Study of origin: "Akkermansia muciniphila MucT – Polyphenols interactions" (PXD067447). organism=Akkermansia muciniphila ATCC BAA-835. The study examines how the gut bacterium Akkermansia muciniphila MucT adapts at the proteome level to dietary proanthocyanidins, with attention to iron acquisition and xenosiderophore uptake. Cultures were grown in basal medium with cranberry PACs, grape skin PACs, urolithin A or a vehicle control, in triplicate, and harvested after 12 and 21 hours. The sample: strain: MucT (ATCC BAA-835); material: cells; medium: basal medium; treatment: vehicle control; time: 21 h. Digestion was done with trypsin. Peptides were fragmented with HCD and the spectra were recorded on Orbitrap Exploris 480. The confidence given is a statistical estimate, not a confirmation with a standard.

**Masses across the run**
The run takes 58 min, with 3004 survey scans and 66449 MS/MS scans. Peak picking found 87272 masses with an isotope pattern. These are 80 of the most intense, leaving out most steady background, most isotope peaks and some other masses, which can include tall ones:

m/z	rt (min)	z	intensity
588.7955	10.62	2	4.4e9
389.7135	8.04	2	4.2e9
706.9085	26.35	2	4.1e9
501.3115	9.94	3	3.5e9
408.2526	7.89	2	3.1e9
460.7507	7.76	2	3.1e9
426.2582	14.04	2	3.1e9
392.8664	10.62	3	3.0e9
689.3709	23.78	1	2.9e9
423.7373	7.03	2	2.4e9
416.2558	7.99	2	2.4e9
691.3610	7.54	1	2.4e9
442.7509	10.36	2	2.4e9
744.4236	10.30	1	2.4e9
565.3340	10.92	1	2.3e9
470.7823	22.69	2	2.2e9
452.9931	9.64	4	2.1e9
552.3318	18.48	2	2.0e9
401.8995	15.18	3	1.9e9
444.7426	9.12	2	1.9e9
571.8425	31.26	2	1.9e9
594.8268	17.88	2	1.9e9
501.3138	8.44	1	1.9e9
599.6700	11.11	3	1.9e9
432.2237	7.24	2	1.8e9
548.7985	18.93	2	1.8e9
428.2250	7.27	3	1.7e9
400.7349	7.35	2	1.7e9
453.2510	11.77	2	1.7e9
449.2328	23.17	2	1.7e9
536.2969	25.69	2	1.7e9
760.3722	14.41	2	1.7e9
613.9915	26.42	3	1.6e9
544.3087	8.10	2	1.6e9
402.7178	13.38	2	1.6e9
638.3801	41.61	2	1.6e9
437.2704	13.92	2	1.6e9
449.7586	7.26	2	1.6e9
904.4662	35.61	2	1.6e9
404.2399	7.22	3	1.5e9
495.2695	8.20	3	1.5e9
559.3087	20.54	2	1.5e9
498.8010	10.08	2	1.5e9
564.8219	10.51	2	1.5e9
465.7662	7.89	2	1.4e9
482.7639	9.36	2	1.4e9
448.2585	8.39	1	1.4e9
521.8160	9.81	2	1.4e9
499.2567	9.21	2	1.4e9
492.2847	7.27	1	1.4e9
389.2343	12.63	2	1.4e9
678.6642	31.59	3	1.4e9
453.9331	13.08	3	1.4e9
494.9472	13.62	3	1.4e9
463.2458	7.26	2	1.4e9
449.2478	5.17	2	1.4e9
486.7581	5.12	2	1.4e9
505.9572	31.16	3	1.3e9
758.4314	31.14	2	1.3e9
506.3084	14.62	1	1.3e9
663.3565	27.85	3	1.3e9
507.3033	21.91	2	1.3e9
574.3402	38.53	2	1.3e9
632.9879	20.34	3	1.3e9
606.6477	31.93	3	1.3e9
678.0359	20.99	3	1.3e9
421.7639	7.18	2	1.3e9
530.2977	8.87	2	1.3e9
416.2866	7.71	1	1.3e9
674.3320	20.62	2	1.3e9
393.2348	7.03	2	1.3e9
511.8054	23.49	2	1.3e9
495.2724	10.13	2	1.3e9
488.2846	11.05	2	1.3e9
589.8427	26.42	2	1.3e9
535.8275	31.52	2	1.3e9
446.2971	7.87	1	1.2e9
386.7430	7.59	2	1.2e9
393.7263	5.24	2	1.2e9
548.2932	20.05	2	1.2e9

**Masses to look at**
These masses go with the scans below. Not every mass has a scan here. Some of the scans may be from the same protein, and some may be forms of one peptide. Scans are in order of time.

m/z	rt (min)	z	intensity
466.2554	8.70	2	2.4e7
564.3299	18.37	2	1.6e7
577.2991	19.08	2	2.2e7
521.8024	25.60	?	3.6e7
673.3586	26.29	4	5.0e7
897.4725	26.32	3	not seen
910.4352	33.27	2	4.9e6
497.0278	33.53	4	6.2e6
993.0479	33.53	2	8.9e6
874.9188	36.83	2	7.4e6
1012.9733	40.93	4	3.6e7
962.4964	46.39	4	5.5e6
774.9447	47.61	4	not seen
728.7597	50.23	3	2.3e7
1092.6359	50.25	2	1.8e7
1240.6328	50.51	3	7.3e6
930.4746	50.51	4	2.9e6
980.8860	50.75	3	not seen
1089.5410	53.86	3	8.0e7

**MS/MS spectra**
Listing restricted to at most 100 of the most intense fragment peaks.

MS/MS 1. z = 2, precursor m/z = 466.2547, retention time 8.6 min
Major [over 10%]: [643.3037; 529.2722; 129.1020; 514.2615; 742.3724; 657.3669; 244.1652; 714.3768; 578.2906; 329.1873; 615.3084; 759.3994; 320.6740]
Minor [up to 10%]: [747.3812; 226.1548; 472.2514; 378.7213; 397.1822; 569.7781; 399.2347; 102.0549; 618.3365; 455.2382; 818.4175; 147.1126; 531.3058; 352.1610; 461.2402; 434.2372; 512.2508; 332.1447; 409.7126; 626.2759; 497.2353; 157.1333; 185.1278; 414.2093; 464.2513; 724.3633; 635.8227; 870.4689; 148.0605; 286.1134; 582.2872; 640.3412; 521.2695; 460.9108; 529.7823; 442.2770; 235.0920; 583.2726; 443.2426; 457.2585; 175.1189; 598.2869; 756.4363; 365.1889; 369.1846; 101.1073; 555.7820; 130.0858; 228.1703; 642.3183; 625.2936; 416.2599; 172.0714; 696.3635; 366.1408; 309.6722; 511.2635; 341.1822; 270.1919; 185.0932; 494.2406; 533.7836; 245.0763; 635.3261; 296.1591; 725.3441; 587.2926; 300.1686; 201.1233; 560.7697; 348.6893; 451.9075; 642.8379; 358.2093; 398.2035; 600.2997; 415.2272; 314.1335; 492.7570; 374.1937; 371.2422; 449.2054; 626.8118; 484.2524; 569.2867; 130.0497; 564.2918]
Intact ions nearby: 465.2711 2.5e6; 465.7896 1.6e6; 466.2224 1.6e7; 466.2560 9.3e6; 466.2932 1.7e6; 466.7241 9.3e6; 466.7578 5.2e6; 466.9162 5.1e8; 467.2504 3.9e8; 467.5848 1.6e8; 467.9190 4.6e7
Shortlist:
  LAESPMKR | 0.90
From: Ribonuclease PH (rph, B2UNC2)
Assigned peaks: imm(K) 101.1073, imm(E) 102.0549, a2 157.1333, y1 175.1189, b2 185.1278, b3-H2O 296.1591, y5(2+) 309.6722, y6-H2O(2+) 365.1889, y6(2+) 374.1937, y7(2+) 409.7126, y4 531.3058, y5 618.3365, y6 747.3812, y7 818.4175
Probable co-eluting peptide: RLEDEVKGGGNPK (3+), giving y1 147.1126, y2 244.1652, b2 270.1919, y3 358.2093, b3 399.2347, y4 415.2272, y5 472.2514, b4 514.2615, y6 529.2722, b5 643.3037, y7 657.3669, b6 742.3724, y8 756.4363, b7 870.4689

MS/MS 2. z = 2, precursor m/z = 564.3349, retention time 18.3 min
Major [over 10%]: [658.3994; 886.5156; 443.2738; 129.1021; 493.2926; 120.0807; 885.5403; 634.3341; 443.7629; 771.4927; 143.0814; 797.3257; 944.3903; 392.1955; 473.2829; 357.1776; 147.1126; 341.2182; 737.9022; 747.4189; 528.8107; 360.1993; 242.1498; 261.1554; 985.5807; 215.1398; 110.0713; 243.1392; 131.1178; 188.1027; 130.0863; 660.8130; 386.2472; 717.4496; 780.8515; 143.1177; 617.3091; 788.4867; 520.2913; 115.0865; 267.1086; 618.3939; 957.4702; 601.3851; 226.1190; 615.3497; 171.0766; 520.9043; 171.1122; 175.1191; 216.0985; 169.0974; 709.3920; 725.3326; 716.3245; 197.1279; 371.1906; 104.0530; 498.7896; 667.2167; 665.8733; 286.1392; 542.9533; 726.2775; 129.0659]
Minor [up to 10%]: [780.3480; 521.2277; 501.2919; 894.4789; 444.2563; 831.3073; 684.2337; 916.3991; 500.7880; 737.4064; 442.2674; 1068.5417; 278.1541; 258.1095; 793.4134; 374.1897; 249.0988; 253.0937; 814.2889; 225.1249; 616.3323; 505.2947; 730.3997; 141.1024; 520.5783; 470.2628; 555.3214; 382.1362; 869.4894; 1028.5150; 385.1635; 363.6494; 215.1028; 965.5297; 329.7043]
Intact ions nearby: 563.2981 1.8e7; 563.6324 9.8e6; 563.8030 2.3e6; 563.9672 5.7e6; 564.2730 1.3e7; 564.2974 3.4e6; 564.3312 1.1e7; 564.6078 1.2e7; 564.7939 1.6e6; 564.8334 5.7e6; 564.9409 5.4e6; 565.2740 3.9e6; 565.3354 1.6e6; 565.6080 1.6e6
Shortlist:
  AAVDLGKIGQR | 0.90
From: Ribonuclease PH (rph, B2UNC2)
Assigned peaks: a2 115.0865, b2 143.0814, y1 175.1191, b3 242.1498, internal AVD 286.1392, y6(2+) 329.7043, b4 357.1776, y3 360.1993, y7(2+) 386.2472, a5 442.2674, y8(2+) 443.7629, b5 470.2628, y4 473.2829, y9(2+) 493.2926, y10-NH3(2+) 520.2913, y10(2+) 528.8107, precursor-H2O(2+) 555.3214, y5 601.3851, y6 658.3994, y7 771.4927, y8-NH3 869.4894, y8 886.5156, y9 985.5807
Probable co-eluting peptide: IQEHDCAFINKMNK (3+), giving y1 147.1126, y2 261.1554, b3 371.1906, y3 392.1955, y5 634.3341, y6 747.4189, b7 797.3257, b8 944.3903, y8 965.5297, y9 1068.5417

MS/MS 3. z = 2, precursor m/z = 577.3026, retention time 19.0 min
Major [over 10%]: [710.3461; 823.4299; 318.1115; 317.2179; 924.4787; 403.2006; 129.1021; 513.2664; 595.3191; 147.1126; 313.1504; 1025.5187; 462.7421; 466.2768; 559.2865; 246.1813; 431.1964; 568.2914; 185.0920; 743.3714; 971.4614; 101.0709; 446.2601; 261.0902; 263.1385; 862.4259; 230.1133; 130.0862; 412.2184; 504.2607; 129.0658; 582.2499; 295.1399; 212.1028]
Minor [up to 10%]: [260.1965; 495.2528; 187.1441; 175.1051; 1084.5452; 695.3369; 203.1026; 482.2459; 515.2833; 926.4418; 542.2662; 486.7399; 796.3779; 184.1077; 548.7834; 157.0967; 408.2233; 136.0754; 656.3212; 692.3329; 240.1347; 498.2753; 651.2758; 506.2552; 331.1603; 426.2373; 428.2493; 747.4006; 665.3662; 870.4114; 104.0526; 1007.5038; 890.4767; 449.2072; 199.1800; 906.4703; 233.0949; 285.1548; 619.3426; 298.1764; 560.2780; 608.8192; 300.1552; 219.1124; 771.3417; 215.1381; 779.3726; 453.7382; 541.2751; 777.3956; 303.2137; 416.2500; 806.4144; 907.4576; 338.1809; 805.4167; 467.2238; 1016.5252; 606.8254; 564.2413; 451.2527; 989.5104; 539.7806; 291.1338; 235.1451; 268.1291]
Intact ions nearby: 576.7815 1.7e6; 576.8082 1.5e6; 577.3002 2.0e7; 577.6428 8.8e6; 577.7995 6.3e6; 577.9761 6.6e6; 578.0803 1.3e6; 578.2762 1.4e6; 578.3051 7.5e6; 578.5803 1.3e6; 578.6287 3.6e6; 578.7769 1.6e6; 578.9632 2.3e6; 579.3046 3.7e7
Shortlist: unidentified

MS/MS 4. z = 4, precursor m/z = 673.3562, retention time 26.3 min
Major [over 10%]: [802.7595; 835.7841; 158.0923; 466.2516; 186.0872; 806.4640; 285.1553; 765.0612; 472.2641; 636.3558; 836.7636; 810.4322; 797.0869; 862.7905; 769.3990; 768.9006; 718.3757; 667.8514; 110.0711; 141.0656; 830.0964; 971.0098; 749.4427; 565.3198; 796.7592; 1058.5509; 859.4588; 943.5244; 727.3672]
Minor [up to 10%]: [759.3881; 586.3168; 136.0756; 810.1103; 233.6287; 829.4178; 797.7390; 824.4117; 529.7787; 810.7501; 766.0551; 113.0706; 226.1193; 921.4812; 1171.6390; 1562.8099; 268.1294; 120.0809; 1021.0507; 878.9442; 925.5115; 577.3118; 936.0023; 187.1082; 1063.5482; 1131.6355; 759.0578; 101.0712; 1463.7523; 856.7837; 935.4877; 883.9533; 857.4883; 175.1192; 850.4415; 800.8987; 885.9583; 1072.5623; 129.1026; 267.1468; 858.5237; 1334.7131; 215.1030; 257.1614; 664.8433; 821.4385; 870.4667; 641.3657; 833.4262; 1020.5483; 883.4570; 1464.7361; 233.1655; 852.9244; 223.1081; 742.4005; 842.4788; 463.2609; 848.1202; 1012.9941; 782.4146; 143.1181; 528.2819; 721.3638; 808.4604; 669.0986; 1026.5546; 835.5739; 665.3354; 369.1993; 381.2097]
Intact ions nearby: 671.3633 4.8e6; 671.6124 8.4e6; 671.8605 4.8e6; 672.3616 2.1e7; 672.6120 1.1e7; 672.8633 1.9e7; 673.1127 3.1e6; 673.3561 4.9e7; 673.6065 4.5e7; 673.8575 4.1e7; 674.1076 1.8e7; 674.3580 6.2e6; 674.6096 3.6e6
Shortlist:
  NAVLLREETQTTYLDHGLAVPHGR | 0.99
From: Putative PTS IIA-like nitrogen-regulatory protein PtsN (Amuc_2048, B2UP87)
Assigned peaks: imm(Q) 101.0712, imm(H) 110.0711, imm(Y) 136.0756, a2 158.0923, y1 175.1192, b2 186.0872, y4(2+) 233.6287, a3 257.1614, b3-H2O 267.1468, b3-NH3 268.1294, b3 285.1553, y3 369.1993, b4-NH3 381.2097, b8(2+) 463.2609, y4 466.2516, y9(2+) 472.2641, internal LREE 528.2819, y10(2+) 529.7787, y5 565.3198, y11-H2O(2+) 577.3118, y11(2+) 586.3168, y6 636.3558, y12(2+) 667.8514, precursor-NH3(4+) 669.0986, y13(2+) 718.3757, y19(3+) 727.3672, b20(3+) 742.4005, y7 749.4427, y20(3+) 765.0612, y14(2+) 768.9006, y14(2+)+i 769.3990, y21(3+) 802.7595, y8 806.4640, y15-NH3(2+) 824.4117, y22(3+) 835.7841, y23(3+) 859.4588, y16(2+) 883.4570, y16(2+)+i 883.9533, b8 925.5115, y9 943.5244, b9 1026.5546, y10 1058.5509, b19(2+) 1063.5482, y11 1171.6390, y12 1334.7131

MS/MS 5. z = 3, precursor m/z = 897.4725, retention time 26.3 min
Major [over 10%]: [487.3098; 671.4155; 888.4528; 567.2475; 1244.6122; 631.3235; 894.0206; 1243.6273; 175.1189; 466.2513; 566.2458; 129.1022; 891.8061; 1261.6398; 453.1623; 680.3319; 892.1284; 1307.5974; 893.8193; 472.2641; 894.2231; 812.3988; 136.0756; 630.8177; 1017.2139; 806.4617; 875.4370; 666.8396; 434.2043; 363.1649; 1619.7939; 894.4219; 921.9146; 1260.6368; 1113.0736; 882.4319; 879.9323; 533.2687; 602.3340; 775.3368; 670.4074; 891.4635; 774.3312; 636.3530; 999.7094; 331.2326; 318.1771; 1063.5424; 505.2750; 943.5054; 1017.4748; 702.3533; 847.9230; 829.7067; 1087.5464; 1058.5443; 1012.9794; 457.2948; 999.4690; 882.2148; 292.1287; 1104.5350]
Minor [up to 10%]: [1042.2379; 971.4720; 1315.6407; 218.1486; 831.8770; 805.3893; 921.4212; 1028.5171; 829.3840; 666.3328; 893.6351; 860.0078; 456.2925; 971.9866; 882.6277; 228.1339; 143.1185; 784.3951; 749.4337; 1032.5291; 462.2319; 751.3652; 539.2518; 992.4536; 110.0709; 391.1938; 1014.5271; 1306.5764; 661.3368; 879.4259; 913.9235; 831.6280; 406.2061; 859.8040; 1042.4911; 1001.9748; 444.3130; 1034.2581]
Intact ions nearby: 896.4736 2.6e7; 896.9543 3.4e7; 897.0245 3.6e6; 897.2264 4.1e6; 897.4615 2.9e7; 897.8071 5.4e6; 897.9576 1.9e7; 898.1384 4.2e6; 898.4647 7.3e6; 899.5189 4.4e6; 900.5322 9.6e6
The same neutral mass as scan 4, in a different charge state and at about the same time. Recurring here: scan 4's y1, y4, y6, y7, y8, y9, y9(2+) and y10.
Shortlist:
  NAVLLREETQTTYLDHGLAVPHGR | 0.90
From: Putative PTS IIA-like nitrogen-regulatory protein PtsN (Amuc_2048, B2UP87)
Assigned peaks: imm(H) 110.0709, imm(Y) 136.0756, y1 175.1189, y4 466.2513, y9(2+) 472.2641, b9-NH3(2+) 505.2750, y6 636.3530, y7 749.4337, y8 806.4617, precursor-H2O(3+) 891.4635, precursor-NH3(3+) 891.8061, y9 943.5054, b17(2+) 971.4720, y10 1058.5443, b19(2+) 1063.5424, b20(2+) 1113.0736
Probable co-eluting peptide: VAGYAAPMTSLEDGVRR (2+), giving b3 228.1339, b4 391.1938, b5 462.2319, y4 487.3098, b6 533.2687, y5 602.3340, y11 1260.6368

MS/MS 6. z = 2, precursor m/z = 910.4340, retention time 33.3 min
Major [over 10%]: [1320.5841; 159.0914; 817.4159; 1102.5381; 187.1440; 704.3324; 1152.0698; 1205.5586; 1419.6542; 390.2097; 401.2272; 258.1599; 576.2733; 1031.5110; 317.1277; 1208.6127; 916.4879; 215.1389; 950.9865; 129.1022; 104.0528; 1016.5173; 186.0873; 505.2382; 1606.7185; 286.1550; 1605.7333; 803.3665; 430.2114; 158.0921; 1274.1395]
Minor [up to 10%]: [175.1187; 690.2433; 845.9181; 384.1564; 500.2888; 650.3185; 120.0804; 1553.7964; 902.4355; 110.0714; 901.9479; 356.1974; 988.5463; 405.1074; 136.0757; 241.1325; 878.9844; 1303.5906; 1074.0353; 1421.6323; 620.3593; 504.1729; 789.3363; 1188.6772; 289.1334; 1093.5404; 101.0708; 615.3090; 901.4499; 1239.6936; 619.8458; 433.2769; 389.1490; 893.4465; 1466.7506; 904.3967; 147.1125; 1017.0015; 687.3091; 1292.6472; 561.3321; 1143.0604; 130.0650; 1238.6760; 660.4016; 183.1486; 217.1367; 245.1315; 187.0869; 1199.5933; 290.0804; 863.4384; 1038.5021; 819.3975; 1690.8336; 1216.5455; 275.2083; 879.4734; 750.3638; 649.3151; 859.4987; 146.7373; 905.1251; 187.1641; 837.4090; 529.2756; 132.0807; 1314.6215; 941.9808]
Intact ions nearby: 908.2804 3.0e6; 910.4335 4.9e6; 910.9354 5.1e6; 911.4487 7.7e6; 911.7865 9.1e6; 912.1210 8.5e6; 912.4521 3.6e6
Shortlist:
  TIWVDC[Propionamide]DVLQADGGTR | 0.75
From: Ribonuclease PH (rph, B2UNC2), if the peptide is right
Assigned peaks: imm(Q) 101.0708, y1-NH3 158.0921, imm(W) 159.0914, y1 175.1187, a2 187.1440, b2 215.1389, internal WV-CO 258.1599, internal WV 286.1550, internal DC[Propionamide] 290.0804, internal VDC[Propionamide] 389.1490, y4 390.2097, internal DC[Propionamide]D 405.1074, b4 500.2888, internal VDC[Propionamide]D 504.1729, y5 505.2382, y6 576.2733, b5 615.3090, y7-NH3 687.3091, y7 704.3324, y14(2+) 803.3665, y8 817.4159, y9 916.4879, y10 1031.5110, y11 1205.5586, y12 1320.5841, y13 1419.6542, y14 1605.7333

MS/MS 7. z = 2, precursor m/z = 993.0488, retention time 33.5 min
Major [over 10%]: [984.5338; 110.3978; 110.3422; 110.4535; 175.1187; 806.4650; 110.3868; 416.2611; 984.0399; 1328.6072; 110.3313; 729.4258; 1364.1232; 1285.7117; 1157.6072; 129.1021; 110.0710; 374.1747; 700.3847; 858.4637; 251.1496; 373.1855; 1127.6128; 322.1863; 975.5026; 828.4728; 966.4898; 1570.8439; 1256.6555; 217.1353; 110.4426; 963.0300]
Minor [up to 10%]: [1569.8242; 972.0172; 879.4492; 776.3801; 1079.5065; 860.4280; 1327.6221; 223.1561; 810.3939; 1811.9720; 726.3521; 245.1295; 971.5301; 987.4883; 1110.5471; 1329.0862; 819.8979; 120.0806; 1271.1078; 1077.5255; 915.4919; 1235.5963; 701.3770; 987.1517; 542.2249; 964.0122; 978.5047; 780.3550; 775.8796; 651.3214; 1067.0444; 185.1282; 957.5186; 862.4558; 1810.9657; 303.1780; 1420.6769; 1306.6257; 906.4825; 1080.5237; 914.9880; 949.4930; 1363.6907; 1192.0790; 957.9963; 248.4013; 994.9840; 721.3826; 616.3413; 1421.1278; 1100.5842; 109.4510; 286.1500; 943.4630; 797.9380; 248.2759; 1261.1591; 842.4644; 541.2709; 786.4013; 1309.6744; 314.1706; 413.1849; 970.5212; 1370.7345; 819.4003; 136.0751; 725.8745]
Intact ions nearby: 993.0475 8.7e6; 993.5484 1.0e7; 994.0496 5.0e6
Shortlist:
  MLELGRKGLEEIAELQR | 0.99
From: Ribonuclease PH (rph, B2UNC2)
Assigned peaks: y1 175.1187, a2 217.1353, b2 245.1295, y2-NH3 286.1500, y2 303.1780, internal EIA 314.1706, b3 374.1747, y3 416.2611, y5 616.3413, b6 700.3847, y6 729.4258, y14-NH3(2+) 797.9380, y14(2+) 806.4650, b7 828.4728, y7 858.4637, y15-NH3(2+) 862.4558, precursor-H2O(2+) 984.0399, precursor-NH3(2+) 984.5338, y9 1100.5842, b10 1127.6128, y10 1157.6072, b11 1256.6555, y11 1285.7117, b14 1569.8242, b16 1810.9657, b16+i 1811.9720

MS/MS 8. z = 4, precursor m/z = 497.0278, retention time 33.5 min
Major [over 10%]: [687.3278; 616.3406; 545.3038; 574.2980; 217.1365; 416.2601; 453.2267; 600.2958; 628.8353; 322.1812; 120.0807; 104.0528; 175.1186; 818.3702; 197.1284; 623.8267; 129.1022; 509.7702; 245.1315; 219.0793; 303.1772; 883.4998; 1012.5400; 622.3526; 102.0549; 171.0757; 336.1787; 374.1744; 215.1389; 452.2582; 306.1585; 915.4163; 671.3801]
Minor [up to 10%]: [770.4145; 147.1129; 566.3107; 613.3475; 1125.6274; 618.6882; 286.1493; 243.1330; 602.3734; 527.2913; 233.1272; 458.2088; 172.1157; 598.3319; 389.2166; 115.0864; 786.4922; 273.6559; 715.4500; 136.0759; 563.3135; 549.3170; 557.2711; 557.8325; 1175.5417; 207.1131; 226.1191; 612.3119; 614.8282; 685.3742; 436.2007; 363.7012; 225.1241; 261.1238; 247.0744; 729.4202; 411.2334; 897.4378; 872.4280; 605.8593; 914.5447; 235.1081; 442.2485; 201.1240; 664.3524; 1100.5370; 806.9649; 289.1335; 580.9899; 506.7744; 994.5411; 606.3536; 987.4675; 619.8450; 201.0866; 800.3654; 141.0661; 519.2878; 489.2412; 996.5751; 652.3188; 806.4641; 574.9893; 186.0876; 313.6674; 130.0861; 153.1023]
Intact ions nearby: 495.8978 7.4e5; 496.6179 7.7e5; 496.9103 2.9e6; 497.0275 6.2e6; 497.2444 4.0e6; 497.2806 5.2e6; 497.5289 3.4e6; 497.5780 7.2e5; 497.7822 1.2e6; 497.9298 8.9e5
The same neutral mass as scan 7, in a different charge state and at about the same time. Shared peaks include scan 7's b2, b3, y1, y2, y3, y5, y6 and y14(2+).
Shortlist:
  MLELGRKGLEEIAELQR | 0.99
From: Ribonuclease PH (rph, B2UNC2)
Assigned peaks: imm(E) 102.0549, imm(M) 104.0528, y1 175.1186, a2 217.1365, b2 245.1315, y2-NH3 286.1493, y2 303.1772, b3 374.1744, y3 416.2601, y4-H2O 527.2913, y4 545.3038, y15(3+) 580.9899, y5-H2O 598.3319, y5 616.3406, y16(3+) 618.6882, b11(2+) 628.8353, b12(2+) 685.3742, y6 729.4202, y14(2+) 806.4641, y14(2+)+i 806.9649

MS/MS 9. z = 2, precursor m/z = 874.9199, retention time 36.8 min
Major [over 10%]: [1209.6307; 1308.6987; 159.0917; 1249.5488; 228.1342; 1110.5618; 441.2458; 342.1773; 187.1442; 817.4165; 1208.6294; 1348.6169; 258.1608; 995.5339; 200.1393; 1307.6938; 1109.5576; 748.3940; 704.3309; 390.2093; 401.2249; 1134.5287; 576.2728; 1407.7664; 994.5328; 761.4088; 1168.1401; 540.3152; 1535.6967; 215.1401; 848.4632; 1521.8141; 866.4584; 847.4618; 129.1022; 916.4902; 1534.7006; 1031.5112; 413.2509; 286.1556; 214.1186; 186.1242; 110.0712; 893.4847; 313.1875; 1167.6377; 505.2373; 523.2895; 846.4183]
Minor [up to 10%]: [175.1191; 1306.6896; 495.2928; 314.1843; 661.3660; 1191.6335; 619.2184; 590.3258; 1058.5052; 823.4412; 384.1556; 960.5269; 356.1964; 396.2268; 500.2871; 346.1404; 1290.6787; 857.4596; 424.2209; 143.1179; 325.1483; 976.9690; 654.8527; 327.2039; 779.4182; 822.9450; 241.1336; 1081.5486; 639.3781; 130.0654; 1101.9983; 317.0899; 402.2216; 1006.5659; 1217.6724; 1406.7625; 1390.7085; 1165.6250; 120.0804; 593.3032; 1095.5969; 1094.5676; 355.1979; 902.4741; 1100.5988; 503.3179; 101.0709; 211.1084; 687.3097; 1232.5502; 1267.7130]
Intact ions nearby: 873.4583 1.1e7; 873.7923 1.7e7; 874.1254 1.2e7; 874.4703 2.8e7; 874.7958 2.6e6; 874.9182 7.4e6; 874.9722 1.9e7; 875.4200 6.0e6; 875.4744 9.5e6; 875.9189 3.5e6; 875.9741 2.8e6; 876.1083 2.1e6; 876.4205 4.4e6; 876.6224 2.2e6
Shortlist:
  TIWVDCDVLQADGGTR | 0.99
From: Ribonuclease PH (rph, B2UNC2)
Assigned peaks: imm(Q) 101.0709, imm(W) 159.0917, y1 175.1191, a2 187.1442, b2 215.1401, internal LQA 313.1875, y4 390.2093, b4 500.2871, y5 505.2373, y6 576.2728, y7-NH3 687.3097, y7 704.3309, y8 817.4165, y9 916.4902, y10 1031.5112, y11 1134.5287, y12 1249.5488, y13 1348.6169, y14 1534.7006, y14+i 1535.6967
Probable co-eluting peptide: NLNVVVDFVSASAREK (2+), giving b2 228.1342, b3 342.1773, b4 441.2458, b5 540.3152, y5 590.3258, b6 639.3781, y6 661.3660, y7 748.3940, y8 847.4618, y9 994.5328, y10 1109.5576, y11 1208.6294, y12 1307.6938, y13 1406.7625

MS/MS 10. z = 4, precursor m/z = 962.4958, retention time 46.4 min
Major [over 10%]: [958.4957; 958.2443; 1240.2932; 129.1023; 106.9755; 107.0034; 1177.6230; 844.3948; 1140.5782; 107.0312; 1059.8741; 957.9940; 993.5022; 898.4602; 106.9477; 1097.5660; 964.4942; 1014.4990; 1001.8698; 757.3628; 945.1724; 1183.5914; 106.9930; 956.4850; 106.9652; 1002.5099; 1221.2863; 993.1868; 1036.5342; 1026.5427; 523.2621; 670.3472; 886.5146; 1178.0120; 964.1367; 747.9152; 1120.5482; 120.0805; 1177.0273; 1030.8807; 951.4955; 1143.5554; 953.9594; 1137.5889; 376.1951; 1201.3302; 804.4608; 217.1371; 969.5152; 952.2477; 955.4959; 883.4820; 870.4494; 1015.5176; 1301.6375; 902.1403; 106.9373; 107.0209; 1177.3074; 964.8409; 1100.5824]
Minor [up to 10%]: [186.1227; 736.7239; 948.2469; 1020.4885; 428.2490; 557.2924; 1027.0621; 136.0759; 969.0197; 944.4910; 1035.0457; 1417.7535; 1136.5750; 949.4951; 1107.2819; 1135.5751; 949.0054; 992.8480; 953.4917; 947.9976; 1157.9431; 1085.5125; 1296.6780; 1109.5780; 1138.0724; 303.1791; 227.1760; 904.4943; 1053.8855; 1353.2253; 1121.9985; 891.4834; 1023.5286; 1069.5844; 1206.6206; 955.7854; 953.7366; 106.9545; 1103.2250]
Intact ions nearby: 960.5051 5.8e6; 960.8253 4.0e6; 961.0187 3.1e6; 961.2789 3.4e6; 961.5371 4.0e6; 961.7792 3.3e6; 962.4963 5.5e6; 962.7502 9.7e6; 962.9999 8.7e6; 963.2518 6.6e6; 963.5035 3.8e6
Shortlist:
  KGLEEIAELQRQVIAEEDRPSAGALEGLSSFFGSGR | 0.99
From: Ribonuclease PH (rph, B2UNC2)
Assigned peaks: imm(F) 120.0805, b2 186.1227, y4 376.1951, b4 428.2490, y5 523.2621, b5 557.2924, b19(3+) 736.7239, b13(2+) 747.9152, y7 757.3628, b14(2+) 804.4608, y8 844.3948, b8 870.4494, y18(2+) 898.4602, b25(3+) 902.1403, b16(2+) 904.4943, b26(3+) 945.1724, y27(3+) 955.4959, precursor-H2O(4+) 957.9940, precursor-NH3(4+) 958.2443, precursor-NH3(4+)+i 958.4957, b17(2+) 969.0197, b17(2+)+i 969.5152, y28(3+) 993.1868, b28(3+) 1001.8698, y10 1014.4990, y20(2+) 1020.4885, b18(2+) 1026.5427, b29(3+) 1030.8807, b30(3+) 1059.8741, y31(3+) 1097.5660, y22(2+) 1120.5482, y32(3+) 1140.5782, y11 1143.5554, b32(3+) 1157.9431, y33(3+) 1183.5914, y34(3+) 1221.2863, y35(3+) 1240.2932

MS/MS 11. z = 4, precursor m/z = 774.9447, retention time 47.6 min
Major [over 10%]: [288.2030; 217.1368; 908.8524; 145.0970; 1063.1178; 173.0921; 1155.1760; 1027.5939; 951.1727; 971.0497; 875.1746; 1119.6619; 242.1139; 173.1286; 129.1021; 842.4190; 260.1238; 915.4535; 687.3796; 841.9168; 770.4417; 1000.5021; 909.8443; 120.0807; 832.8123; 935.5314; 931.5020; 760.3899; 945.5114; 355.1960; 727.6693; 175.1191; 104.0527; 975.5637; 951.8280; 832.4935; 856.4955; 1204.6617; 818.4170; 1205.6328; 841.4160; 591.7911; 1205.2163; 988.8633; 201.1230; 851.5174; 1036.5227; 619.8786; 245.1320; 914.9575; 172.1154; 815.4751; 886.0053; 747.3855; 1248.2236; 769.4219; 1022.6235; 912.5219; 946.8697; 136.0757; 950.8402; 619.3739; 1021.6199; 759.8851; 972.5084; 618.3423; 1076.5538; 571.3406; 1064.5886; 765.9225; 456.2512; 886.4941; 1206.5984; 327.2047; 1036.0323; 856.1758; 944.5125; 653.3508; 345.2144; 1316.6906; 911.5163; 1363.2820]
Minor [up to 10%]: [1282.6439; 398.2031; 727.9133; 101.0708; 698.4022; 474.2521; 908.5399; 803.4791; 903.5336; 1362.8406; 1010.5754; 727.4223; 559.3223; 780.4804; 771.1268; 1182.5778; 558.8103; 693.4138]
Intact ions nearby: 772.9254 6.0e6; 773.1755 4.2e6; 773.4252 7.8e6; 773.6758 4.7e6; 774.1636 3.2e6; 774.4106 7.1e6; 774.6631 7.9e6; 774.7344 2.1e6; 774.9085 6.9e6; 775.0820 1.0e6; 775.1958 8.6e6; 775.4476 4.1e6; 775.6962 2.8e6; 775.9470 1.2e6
Against scan 1, this peptide measures about 2165.25 Da heavier. The peaks in common include that scan's y1, y5, y6 and y7.
Shortlist:
  TASITGASVALAIAVNKLVAEGKLAESPMKR | 0.99
From: Ribonuclease PH (rph, B2UNC2)
Assigned peaks: imm(M) 104.0527, a2 145.0970, b2 173.0921, internal SI-CO 173.1286, y1 175.1191, internal SI 201.1230, b3-H2O 242.1139, b3 260.1238, b4-H2O 355.1960, b5-H2O 456.2512, b5 474.2521, y10(2+) 558.8103, y5 618.3423, y6 747.3855, y22(3+) 770.4417, y23(3+) 803.4791, y7 818.4170, y24(3+) 832.4935, y25(3+) 856.1758, y26(3+) 875.1746, y16(2+) 886.0053, y27(3+) 908.8524, y8 931.5020, y17(2+) 935.5314, y18(2+) 971.0497, y29(3+) 975.5637, b22-H2O(2+) 1010.5754, y19(2+) 1027.5939, y20(2+) 1063.1178, y21(2+) 1119.6619, y22(2+) 1155.1760, y24(2+) 1248.2236, y12 1316.6906
Probable co-eluting peptide: MIGLRPKDIAGLFYNTVEMEKGAVGDIR (4+), giving b2 245.1320, y2 288.2030, y5 559.3223, b5 571.3406, y7 687.3796, y8 815.4751, b8 911.5163, y9 944.5125

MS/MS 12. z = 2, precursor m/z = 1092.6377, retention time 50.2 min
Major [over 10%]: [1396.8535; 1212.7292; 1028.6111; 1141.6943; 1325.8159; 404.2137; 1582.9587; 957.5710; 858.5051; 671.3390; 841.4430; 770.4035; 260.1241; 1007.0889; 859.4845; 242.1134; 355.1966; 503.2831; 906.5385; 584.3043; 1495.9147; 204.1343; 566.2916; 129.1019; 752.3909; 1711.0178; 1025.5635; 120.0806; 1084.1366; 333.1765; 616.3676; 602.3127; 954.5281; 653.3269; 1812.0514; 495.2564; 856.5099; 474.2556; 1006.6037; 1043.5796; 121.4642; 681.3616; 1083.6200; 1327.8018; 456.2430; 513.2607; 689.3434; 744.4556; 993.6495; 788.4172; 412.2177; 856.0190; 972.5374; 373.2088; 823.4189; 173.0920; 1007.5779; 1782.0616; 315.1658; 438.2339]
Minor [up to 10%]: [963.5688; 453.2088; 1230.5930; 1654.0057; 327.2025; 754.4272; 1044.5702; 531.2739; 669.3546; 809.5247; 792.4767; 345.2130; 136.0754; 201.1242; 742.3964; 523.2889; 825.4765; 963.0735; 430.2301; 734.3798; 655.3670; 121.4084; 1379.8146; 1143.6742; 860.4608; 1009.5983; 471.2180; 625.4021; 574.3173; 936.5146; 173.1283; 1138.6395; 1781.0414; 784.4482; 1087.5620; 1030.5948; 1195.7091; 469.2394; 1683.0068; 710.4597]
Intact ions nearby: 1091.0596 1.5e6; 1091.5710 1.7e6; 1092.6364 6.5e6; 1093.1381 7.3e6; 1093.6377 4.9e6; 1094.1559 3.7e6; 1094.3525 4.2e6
Against scan 11, this peptide measures about 912.49 Da lighter. Shared peaks include that scan's b2, b3 and b5.
Shortlist:
  TASITGASVALAIAVNKLVAEGK | 0.99
From: Ribonuclease PH (rph, B2UNC2)
Assigned peaks: y1-H2O 129.1019, b2 173.0920, internal SI-CO 173.1283, internal SI 201.1242, y2 204.1343, b3-H2O 242.1134, b3 260.1241, y3-H2O 315.1658, y3 333.1765, a4 345.2130, b4-H2O 355.1966, b4 373.2088, y4 404.2137, b5-H2O 456.2430, b5 474.2556, y5 503.2831, b6-H2O 513.2607, b6 531.2739, a7 574.3173, b7-H2O 584.3043, b7 602.3127, y6 616.3676, b8-H2O 671.3390, b8 689.3434, y7 744.4556, b9-H2O 770.4035, b9 788.4172, b10-H2O 841.4430, y18(2+) 856.0190, y8 858.5051, y19(2+) 906.5385, b11-H2O 954.5281, y9 957.5710, y20(2+) 963.0735, y20(2+)+i 963.5688, b11 972.5374, y21(2+) 1006.6037, b12-H2O 1025.5635, y10 1028.6111, b12 1043.5796, precursor-H2O(2+) 1083.6200, b13-H2O 1138.6395, y11 1141.6943, y12-NH3 1195.7091, y12 1212.7292, y13 1325.8159, y14-NH3 1379.8146, y14 1396.8535, y15 1495.9147, y16 1582.9587, y17 1654.0057, y18 1711.0178, b19 1781.0414, y19 1812.0514

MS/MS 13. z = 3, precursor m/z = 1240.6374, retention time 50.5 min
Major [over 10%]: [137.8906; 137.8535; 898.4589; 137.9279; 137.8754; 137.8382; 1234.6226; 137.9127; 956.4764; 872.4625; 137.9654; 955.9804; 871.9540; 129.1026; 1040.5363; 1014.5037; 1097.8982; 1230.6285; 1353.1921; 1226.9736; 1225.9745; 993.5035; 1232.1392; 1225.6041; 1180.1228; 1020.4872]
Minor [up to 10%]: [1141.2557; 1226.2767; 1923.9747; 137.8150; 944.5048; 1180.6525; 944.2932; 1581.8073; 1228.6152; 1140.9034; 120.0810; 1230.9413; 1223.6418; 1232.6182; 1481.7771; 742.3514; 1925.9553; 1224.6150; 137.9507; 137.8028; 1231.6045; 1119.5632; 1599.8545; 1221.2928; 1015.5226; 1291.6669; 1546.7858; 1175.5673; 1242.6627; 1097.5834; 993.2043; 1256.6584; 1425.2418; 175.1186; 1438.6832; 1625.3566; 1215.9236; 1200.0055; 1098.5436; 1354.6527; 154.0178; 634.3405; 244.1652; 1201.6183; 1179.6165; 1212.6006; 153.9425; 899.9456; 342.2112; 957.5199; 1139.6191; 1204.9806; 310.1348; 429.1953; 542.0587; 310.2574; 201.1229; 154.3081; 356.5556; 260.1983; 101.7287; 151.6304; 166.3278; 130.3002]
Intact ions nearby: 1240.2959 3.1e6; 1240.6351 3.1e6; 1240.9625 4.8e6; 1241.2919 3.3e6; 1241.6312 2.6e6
Shortlist:
  GLEEIAELQRQVIAEEDRPSAGALEGLSSFFGSGR via the M+1 peak | 0.90
From: Ribonuclease PH (rph, B2UNC2)
Assigned peaks: imm(F) 120.0810, y1 175.1186, b4 429.1953, b11(2+) 634.3405, b7 742.3514, y18(2+) 898.4589, y19(2+) 955.9804, y19(2+)+i 956.4764, y10 1014.5037, y20(2+) 1020.4872, b18(2+) 1040.5363, b10 1139.6191, y34(3+) 1221.2928, b23(2+) 1232.1392, precursor-NH3(3+) 1234.6226, b25(2+) 1353.1921, y15-NH3 1438.6832, b28(2+) 1481.7771, b17 1923.9747

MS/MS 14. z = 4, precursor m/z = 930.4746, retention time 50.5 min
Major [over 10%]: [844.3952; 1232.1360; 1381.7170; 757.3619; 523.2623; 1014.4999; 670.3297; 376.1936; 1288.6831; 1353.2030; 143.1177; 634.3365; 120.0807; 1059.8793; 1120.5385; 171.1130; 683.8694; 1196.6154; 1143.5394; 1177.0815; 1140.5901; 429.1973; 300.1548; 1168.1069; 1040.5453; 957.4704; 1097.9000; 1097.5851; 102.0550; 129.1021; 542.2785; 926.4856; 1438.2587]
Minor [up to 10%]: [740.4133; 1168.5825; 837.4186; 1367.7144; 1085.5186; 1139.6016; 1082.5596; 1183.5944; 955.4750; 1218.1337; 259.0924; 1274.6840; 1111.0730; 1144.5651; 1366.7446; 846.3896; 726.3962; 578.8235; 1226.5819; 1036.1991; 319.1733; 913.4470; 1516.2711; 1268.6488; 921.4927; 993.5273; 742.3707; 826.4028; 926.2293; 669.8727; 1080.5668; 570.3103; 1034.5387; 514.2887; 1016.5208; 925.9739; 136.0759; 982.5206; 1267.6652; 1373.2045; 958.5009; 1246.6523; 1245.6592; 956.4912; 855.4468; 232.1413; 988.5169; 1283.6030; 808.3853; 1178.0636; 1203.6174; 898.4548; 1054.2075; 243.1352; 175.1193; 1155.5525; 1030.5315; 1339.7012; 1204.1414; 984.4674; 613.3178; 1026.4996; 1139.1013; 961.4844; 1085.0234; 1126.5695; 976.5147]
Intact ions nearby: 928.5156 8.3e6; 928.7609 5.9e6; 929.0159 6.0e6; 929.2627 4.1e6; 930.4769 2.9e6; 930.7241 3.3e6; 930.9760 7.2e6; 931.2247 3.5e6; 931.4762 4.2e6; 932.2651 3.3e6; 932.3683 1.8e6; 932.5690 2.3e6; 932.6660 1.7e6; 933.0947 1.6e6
Relative to scan 10, this peptide measures about 128.08 Da lighter. Recurring here: that scan's y10, y11, y18(2+), y22(2+), y27(3+), y31(3+), y32(3+) and y33(3+). Shifted by that mass, divided by the ion's charge: scan 10's b5 to 429.1973 (b4 here), b8 to 742.3707 (b7 here), b13(2+) to 683.8694 (b12(2+) here), b14(2+) to 740.4133 (b13(2+) here).
Shortlist:
  GLEEIAELQRQVIAEEDRPSAGALEGLSSFFGSGR | 0.99
From: Ribonuclease PH (rph, B2UNC2)
Assigned peaks: imm(E) 102.0550, imm(F) 120.0807, a2 143.1177, b2 171.1130, y1 175.1193, y2 232.1413, internal LE 243.1352, internal EE 259.0924, b3 300.1548, y3 319.1733, y4 376.1936, b4 429.1973, a5 514.2887, y5 523.2623, b5 542.2785, b10(2+) 570.3103, b6 613.3178, b11(2+) 634.3365, y6 670.3297, b12(2+) 683.8694, b13(2+) 740.4133, b7 742.3707, y7 757.3619, b8-H2O 837.4186, y8 844.3952, b8 855.4468, y18(2+) 898.4548, precursor-H2O(4+) 925.9739, precursor-NH3(4+) 926.2293, precursor-NH3(4+)+i 926.4856, y27(3+) 955.4750, y9 957.4704, y10 1014.4999, y29(3+) 1036.1991, b18(2+) 1040.5453, y30(3+) 1059.8793, b19-NH3(2+) 1080.5668, y21(2+) 1085.0234, y21(2+)+i 1085.5186, y31(3+) 1097.5851, y22(2+) 1120.5385, b10 1139.6016, y32(3+) 1140.5901, y11 1143.5394, b21(2+) 1168.1069, y23-NH3(2+) 1168.5825, y23(2+) 1177.0815, y33(3+) 1183.5944, b22(2+) 1196.6154, b23(2+) 1232.1360, b11 1267.6652, b24(2+) 1288.6831, b25(2+) 1353.2030, b12 1366.7446, b26-NH3(2+) 1373.2045, b26(2+) 1381.7170, b27(2+) 1438.2587, b29-H2O(2+) 1516.2711

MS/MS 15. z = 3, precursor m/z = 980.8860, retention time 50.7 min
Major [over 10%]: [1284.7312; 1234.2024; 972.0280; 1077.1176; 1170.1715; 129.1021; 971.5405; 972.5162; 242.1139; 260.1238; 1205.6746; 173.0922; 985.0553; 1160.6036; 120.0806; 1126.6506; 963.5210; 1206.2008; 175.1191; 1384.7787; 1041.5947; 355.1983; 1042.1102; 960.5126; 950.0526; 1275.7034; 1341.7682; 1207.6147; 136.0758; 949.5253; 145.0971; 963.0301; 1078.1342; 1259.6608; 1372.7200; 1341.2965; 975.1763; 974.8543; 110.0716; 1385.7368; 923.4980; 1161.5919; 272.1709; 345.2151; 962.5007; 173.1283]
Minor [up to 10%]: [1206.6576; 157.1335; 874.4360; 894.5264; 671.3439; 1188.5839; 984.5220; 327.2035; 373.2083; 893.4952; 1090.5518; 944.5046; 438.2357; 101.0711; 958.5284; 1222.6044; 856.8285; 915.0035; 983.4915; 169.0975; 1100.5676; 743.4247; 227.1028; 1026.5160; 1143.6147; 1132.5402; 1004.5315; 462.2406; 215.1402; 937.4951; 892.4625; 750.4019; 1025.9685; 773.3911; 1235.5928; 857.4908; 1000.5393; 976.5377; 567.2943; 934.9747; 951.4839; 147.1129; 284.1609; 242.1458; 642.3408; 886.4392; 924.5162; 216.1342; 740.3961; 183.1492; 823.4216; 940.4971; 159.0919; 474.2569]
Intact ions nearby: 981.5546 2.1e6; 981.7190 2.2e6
Against scan 11, this peptide measures about 156.11 Da lighter. Recurring here: that scan's b2, b3 and b5. Moved by the same mass, divided by the ion's charge: that scan's y5 to 462.2406 (y4 here), y17(2+) to 857.4908 (y16(2+) here), y19(2+) to 949.5253 (y18(2+) here), y20(2+) to 985.0553 (y19(2+) here), y21(2+) to 1041.5947 (y20(2+) here).
Shortlist:
  TASITGASVALAIAVNKLVAEGKLAESPMK | 0.99
From: Ribonuclease PH (rph, B2UNC2)
Assigned peaks: y1-H2O 129.1021, a2 145.0971, y1 147.1129, b2 173.0922, internal IT 215.1402, b3-H2O 242.1139, b3 260.1238, a4 345.2151, b4-H2O 355.1983, b4 373.2083, y4 462.2406, b5 474.2569, b8-H2O 671.3439, y16(2+) 857.4908, y18(2+) 949.5253, y9 960.5126, y19-NH3(2+) 976.5377, y19(2+) 985.0553, y20(2+) 1041.5947, y21(2+) 1077.1176, y22(2+) 1126.6506, y11 1160.6036, y23(2+) 1170.1715, y24(2+) 1205.6746, y25(2+) 1234.2024, y12 1259.6608, y26-H2O(2+) 1275.7034, y26(2+) 1284.7312, y28(2+) 1384.7787

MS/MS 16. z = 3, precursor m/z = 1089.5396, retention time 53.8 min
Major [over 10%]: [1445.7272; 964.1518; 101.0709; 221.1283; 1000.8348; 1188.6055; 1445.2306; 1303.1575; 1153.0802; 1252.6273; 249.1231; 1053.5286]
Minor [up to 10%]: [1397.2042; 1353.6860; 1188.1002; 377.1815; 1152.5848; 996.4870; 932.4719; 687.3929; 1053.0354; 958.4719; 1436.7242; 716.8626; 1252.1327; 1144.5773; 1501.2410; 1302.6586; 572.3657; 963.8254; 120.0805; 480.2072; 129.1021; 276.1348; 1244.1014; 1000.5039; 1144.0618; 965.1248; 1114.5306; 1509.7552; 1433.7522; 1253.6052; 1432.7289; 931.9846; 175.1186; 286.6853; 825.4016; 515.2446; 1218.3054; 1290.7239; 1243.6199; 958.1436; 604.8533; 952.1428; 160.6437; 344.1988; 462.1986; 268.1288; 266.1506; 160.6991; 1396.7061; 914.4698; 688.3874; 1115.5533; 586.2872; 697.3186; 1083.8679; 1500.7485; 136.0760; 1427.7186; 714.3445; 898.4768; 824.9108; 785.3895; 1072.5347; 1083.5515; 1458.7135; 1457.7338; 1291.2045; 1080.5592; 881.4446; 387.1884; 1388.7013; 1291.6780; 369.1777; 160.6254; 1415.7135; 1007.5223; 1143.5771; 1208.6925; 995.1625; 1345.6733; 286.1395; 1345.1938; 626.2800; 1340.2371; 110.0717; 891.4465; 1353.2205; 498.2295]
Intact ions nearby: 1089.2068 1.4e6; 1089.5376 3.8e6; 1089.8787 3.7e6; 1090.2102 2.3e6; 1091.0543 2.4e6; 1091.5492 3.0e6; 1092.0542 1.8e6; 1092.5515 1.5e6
Shortlist:
  TFQPSTTQAQALETLTDSMAEVLDDRQLR via the M+1 peak | 0.70
  TFQPSTTQ[Deamidated]AQALETLTDSMAEVLDDRQLR | 0.15
From: Putative PTS IIA-like nitrogen-regulatory protein PtsN (Amuc_2048, B2UP87)
Assigned peaks, taking the likeliest candidate: imm(Q) 101.0709, imm(F) 120.0805, y1 175.1186, a2 221.1283, b2 249.1231, internal PST-H2O 268.1288, internal PST 286.1395, y4(2+) 286.6853, y5(2+) 344.1988, b3 377.1815, internal PSTT 387.1884, internal PSTTQ 515.2446, y4 572.3657, internal PSTTQA 586.2872, y5 687.3929, y12(2+) 716.8626, y6-NH3 785.3895, y14(2+) 824.9108, y15(2+) 881.4446, y7-NH3 898.4768, y16(2+) 931.9846, y17(2+) 996.4870, y18(2+) 1053.0354, y18(2+)+i 1053.5286, y20-H2O(2+) 1143.5771, y20-NH3(2+) 1144.0618, y20(2+) 1152.5848, y20(2+)+i 1153.0802, y21(2+) 1188.1002, y21(2+)+i 1188.6055, y22-NH3(2+) 1243.6199, y22(2+) 1252.1327, y22(2+)+i 1252.6273, y23(2+) 1302.6586, y23(2+)+i 1303.1575, y11 1345.6733, y25(2+) 1396.7061, y25(2+)+i 1397.2042, y12-NH3 1415.7135, y12 1432.7289, y26-NH3(2+) 1436.7242, y26(2+) 1445.2306, y26(2+)+i 1445.7272, y27-NH3(2+) 1500.7485, y27-NH3(2+)+i 1501.2410

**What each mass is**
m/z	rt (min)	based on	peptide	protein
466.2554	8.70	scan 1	LAESPMKR	rph
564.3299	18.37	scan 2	AAVDLGKIGQR	rph
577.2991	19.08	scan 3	not assigned	-
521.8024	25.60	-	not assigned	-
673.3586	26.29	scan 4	NAVLLREETQTTYLDHGLAVPHGR	Putative PTS IIA-like nitrogen-regulatory protein PtsN (B2UP87)
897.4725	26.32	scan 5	NAVLLREETQTTYLDHGLAVPHGR	Putative PTS IIA-like nitrogen-regulatory protein PtsN (B2UP87)
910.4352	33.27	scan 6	TIWVDC[Propionamide]DVLQADGGTR (uncertain)	rph, if the peptide is right
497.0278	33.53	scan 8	MLELGRKGLEEIAELQR	rph
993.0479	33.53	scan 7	MLELGRKGLEEIAELQR	rph
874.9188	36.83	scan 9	TIWVDCDVLQADGGTR	rph
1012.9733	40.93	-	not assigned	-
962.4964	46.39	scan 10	KGLEEIAELQRQVIAEEDRPSAGALEGLSSFFGSGR	rph
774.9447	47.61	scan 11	TASITGASVALAIAVNKLVAEGKLAESPMKR	rph
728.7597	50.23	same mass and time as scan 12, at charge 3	TASITGASVALAIAVNKLVAEGK	rph
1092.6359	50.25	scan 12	TASITGASVALAIAVNKLVAEGK	rph
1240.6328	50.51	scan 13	GLEEIAELQRQVIAEEDRPSAGALEGLSSFFGSGR via the M+1 peak	rph
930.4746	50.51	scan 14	GLEEIAELQRQVIAEEDRPSAGALEGLSSFFGSGR	rph
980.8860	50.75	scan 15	TASITGASVALAIAVNKLVAEGKLAESPMK	rph
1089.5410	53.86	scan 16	TFQPSTTQAQALETLTDSMAEVLDDRQLR via the M+1 peak (modification uncertain)	Putative PTS IIA-like nitrogen-regulatory protein PtsN (B2UP87)

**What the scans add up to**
- Scans 1, 2, 7, 8, 9, 10, 11, 12, 13, 14 and 15: 9 peptides of Ribonuclease PH (rph, B2UNC2). These scans cover residues 112-169 and 229-270 of its 270 residues. Scan 6 may belong here too.
- Scans 4, 5 and 16: 2 peptides of Putative PTS IIA-like nitrogen-regulatory protein PtsN (Amuc_2048, B2UP87). These scans cover residues 21-49 and 53-76 of its 157 residues.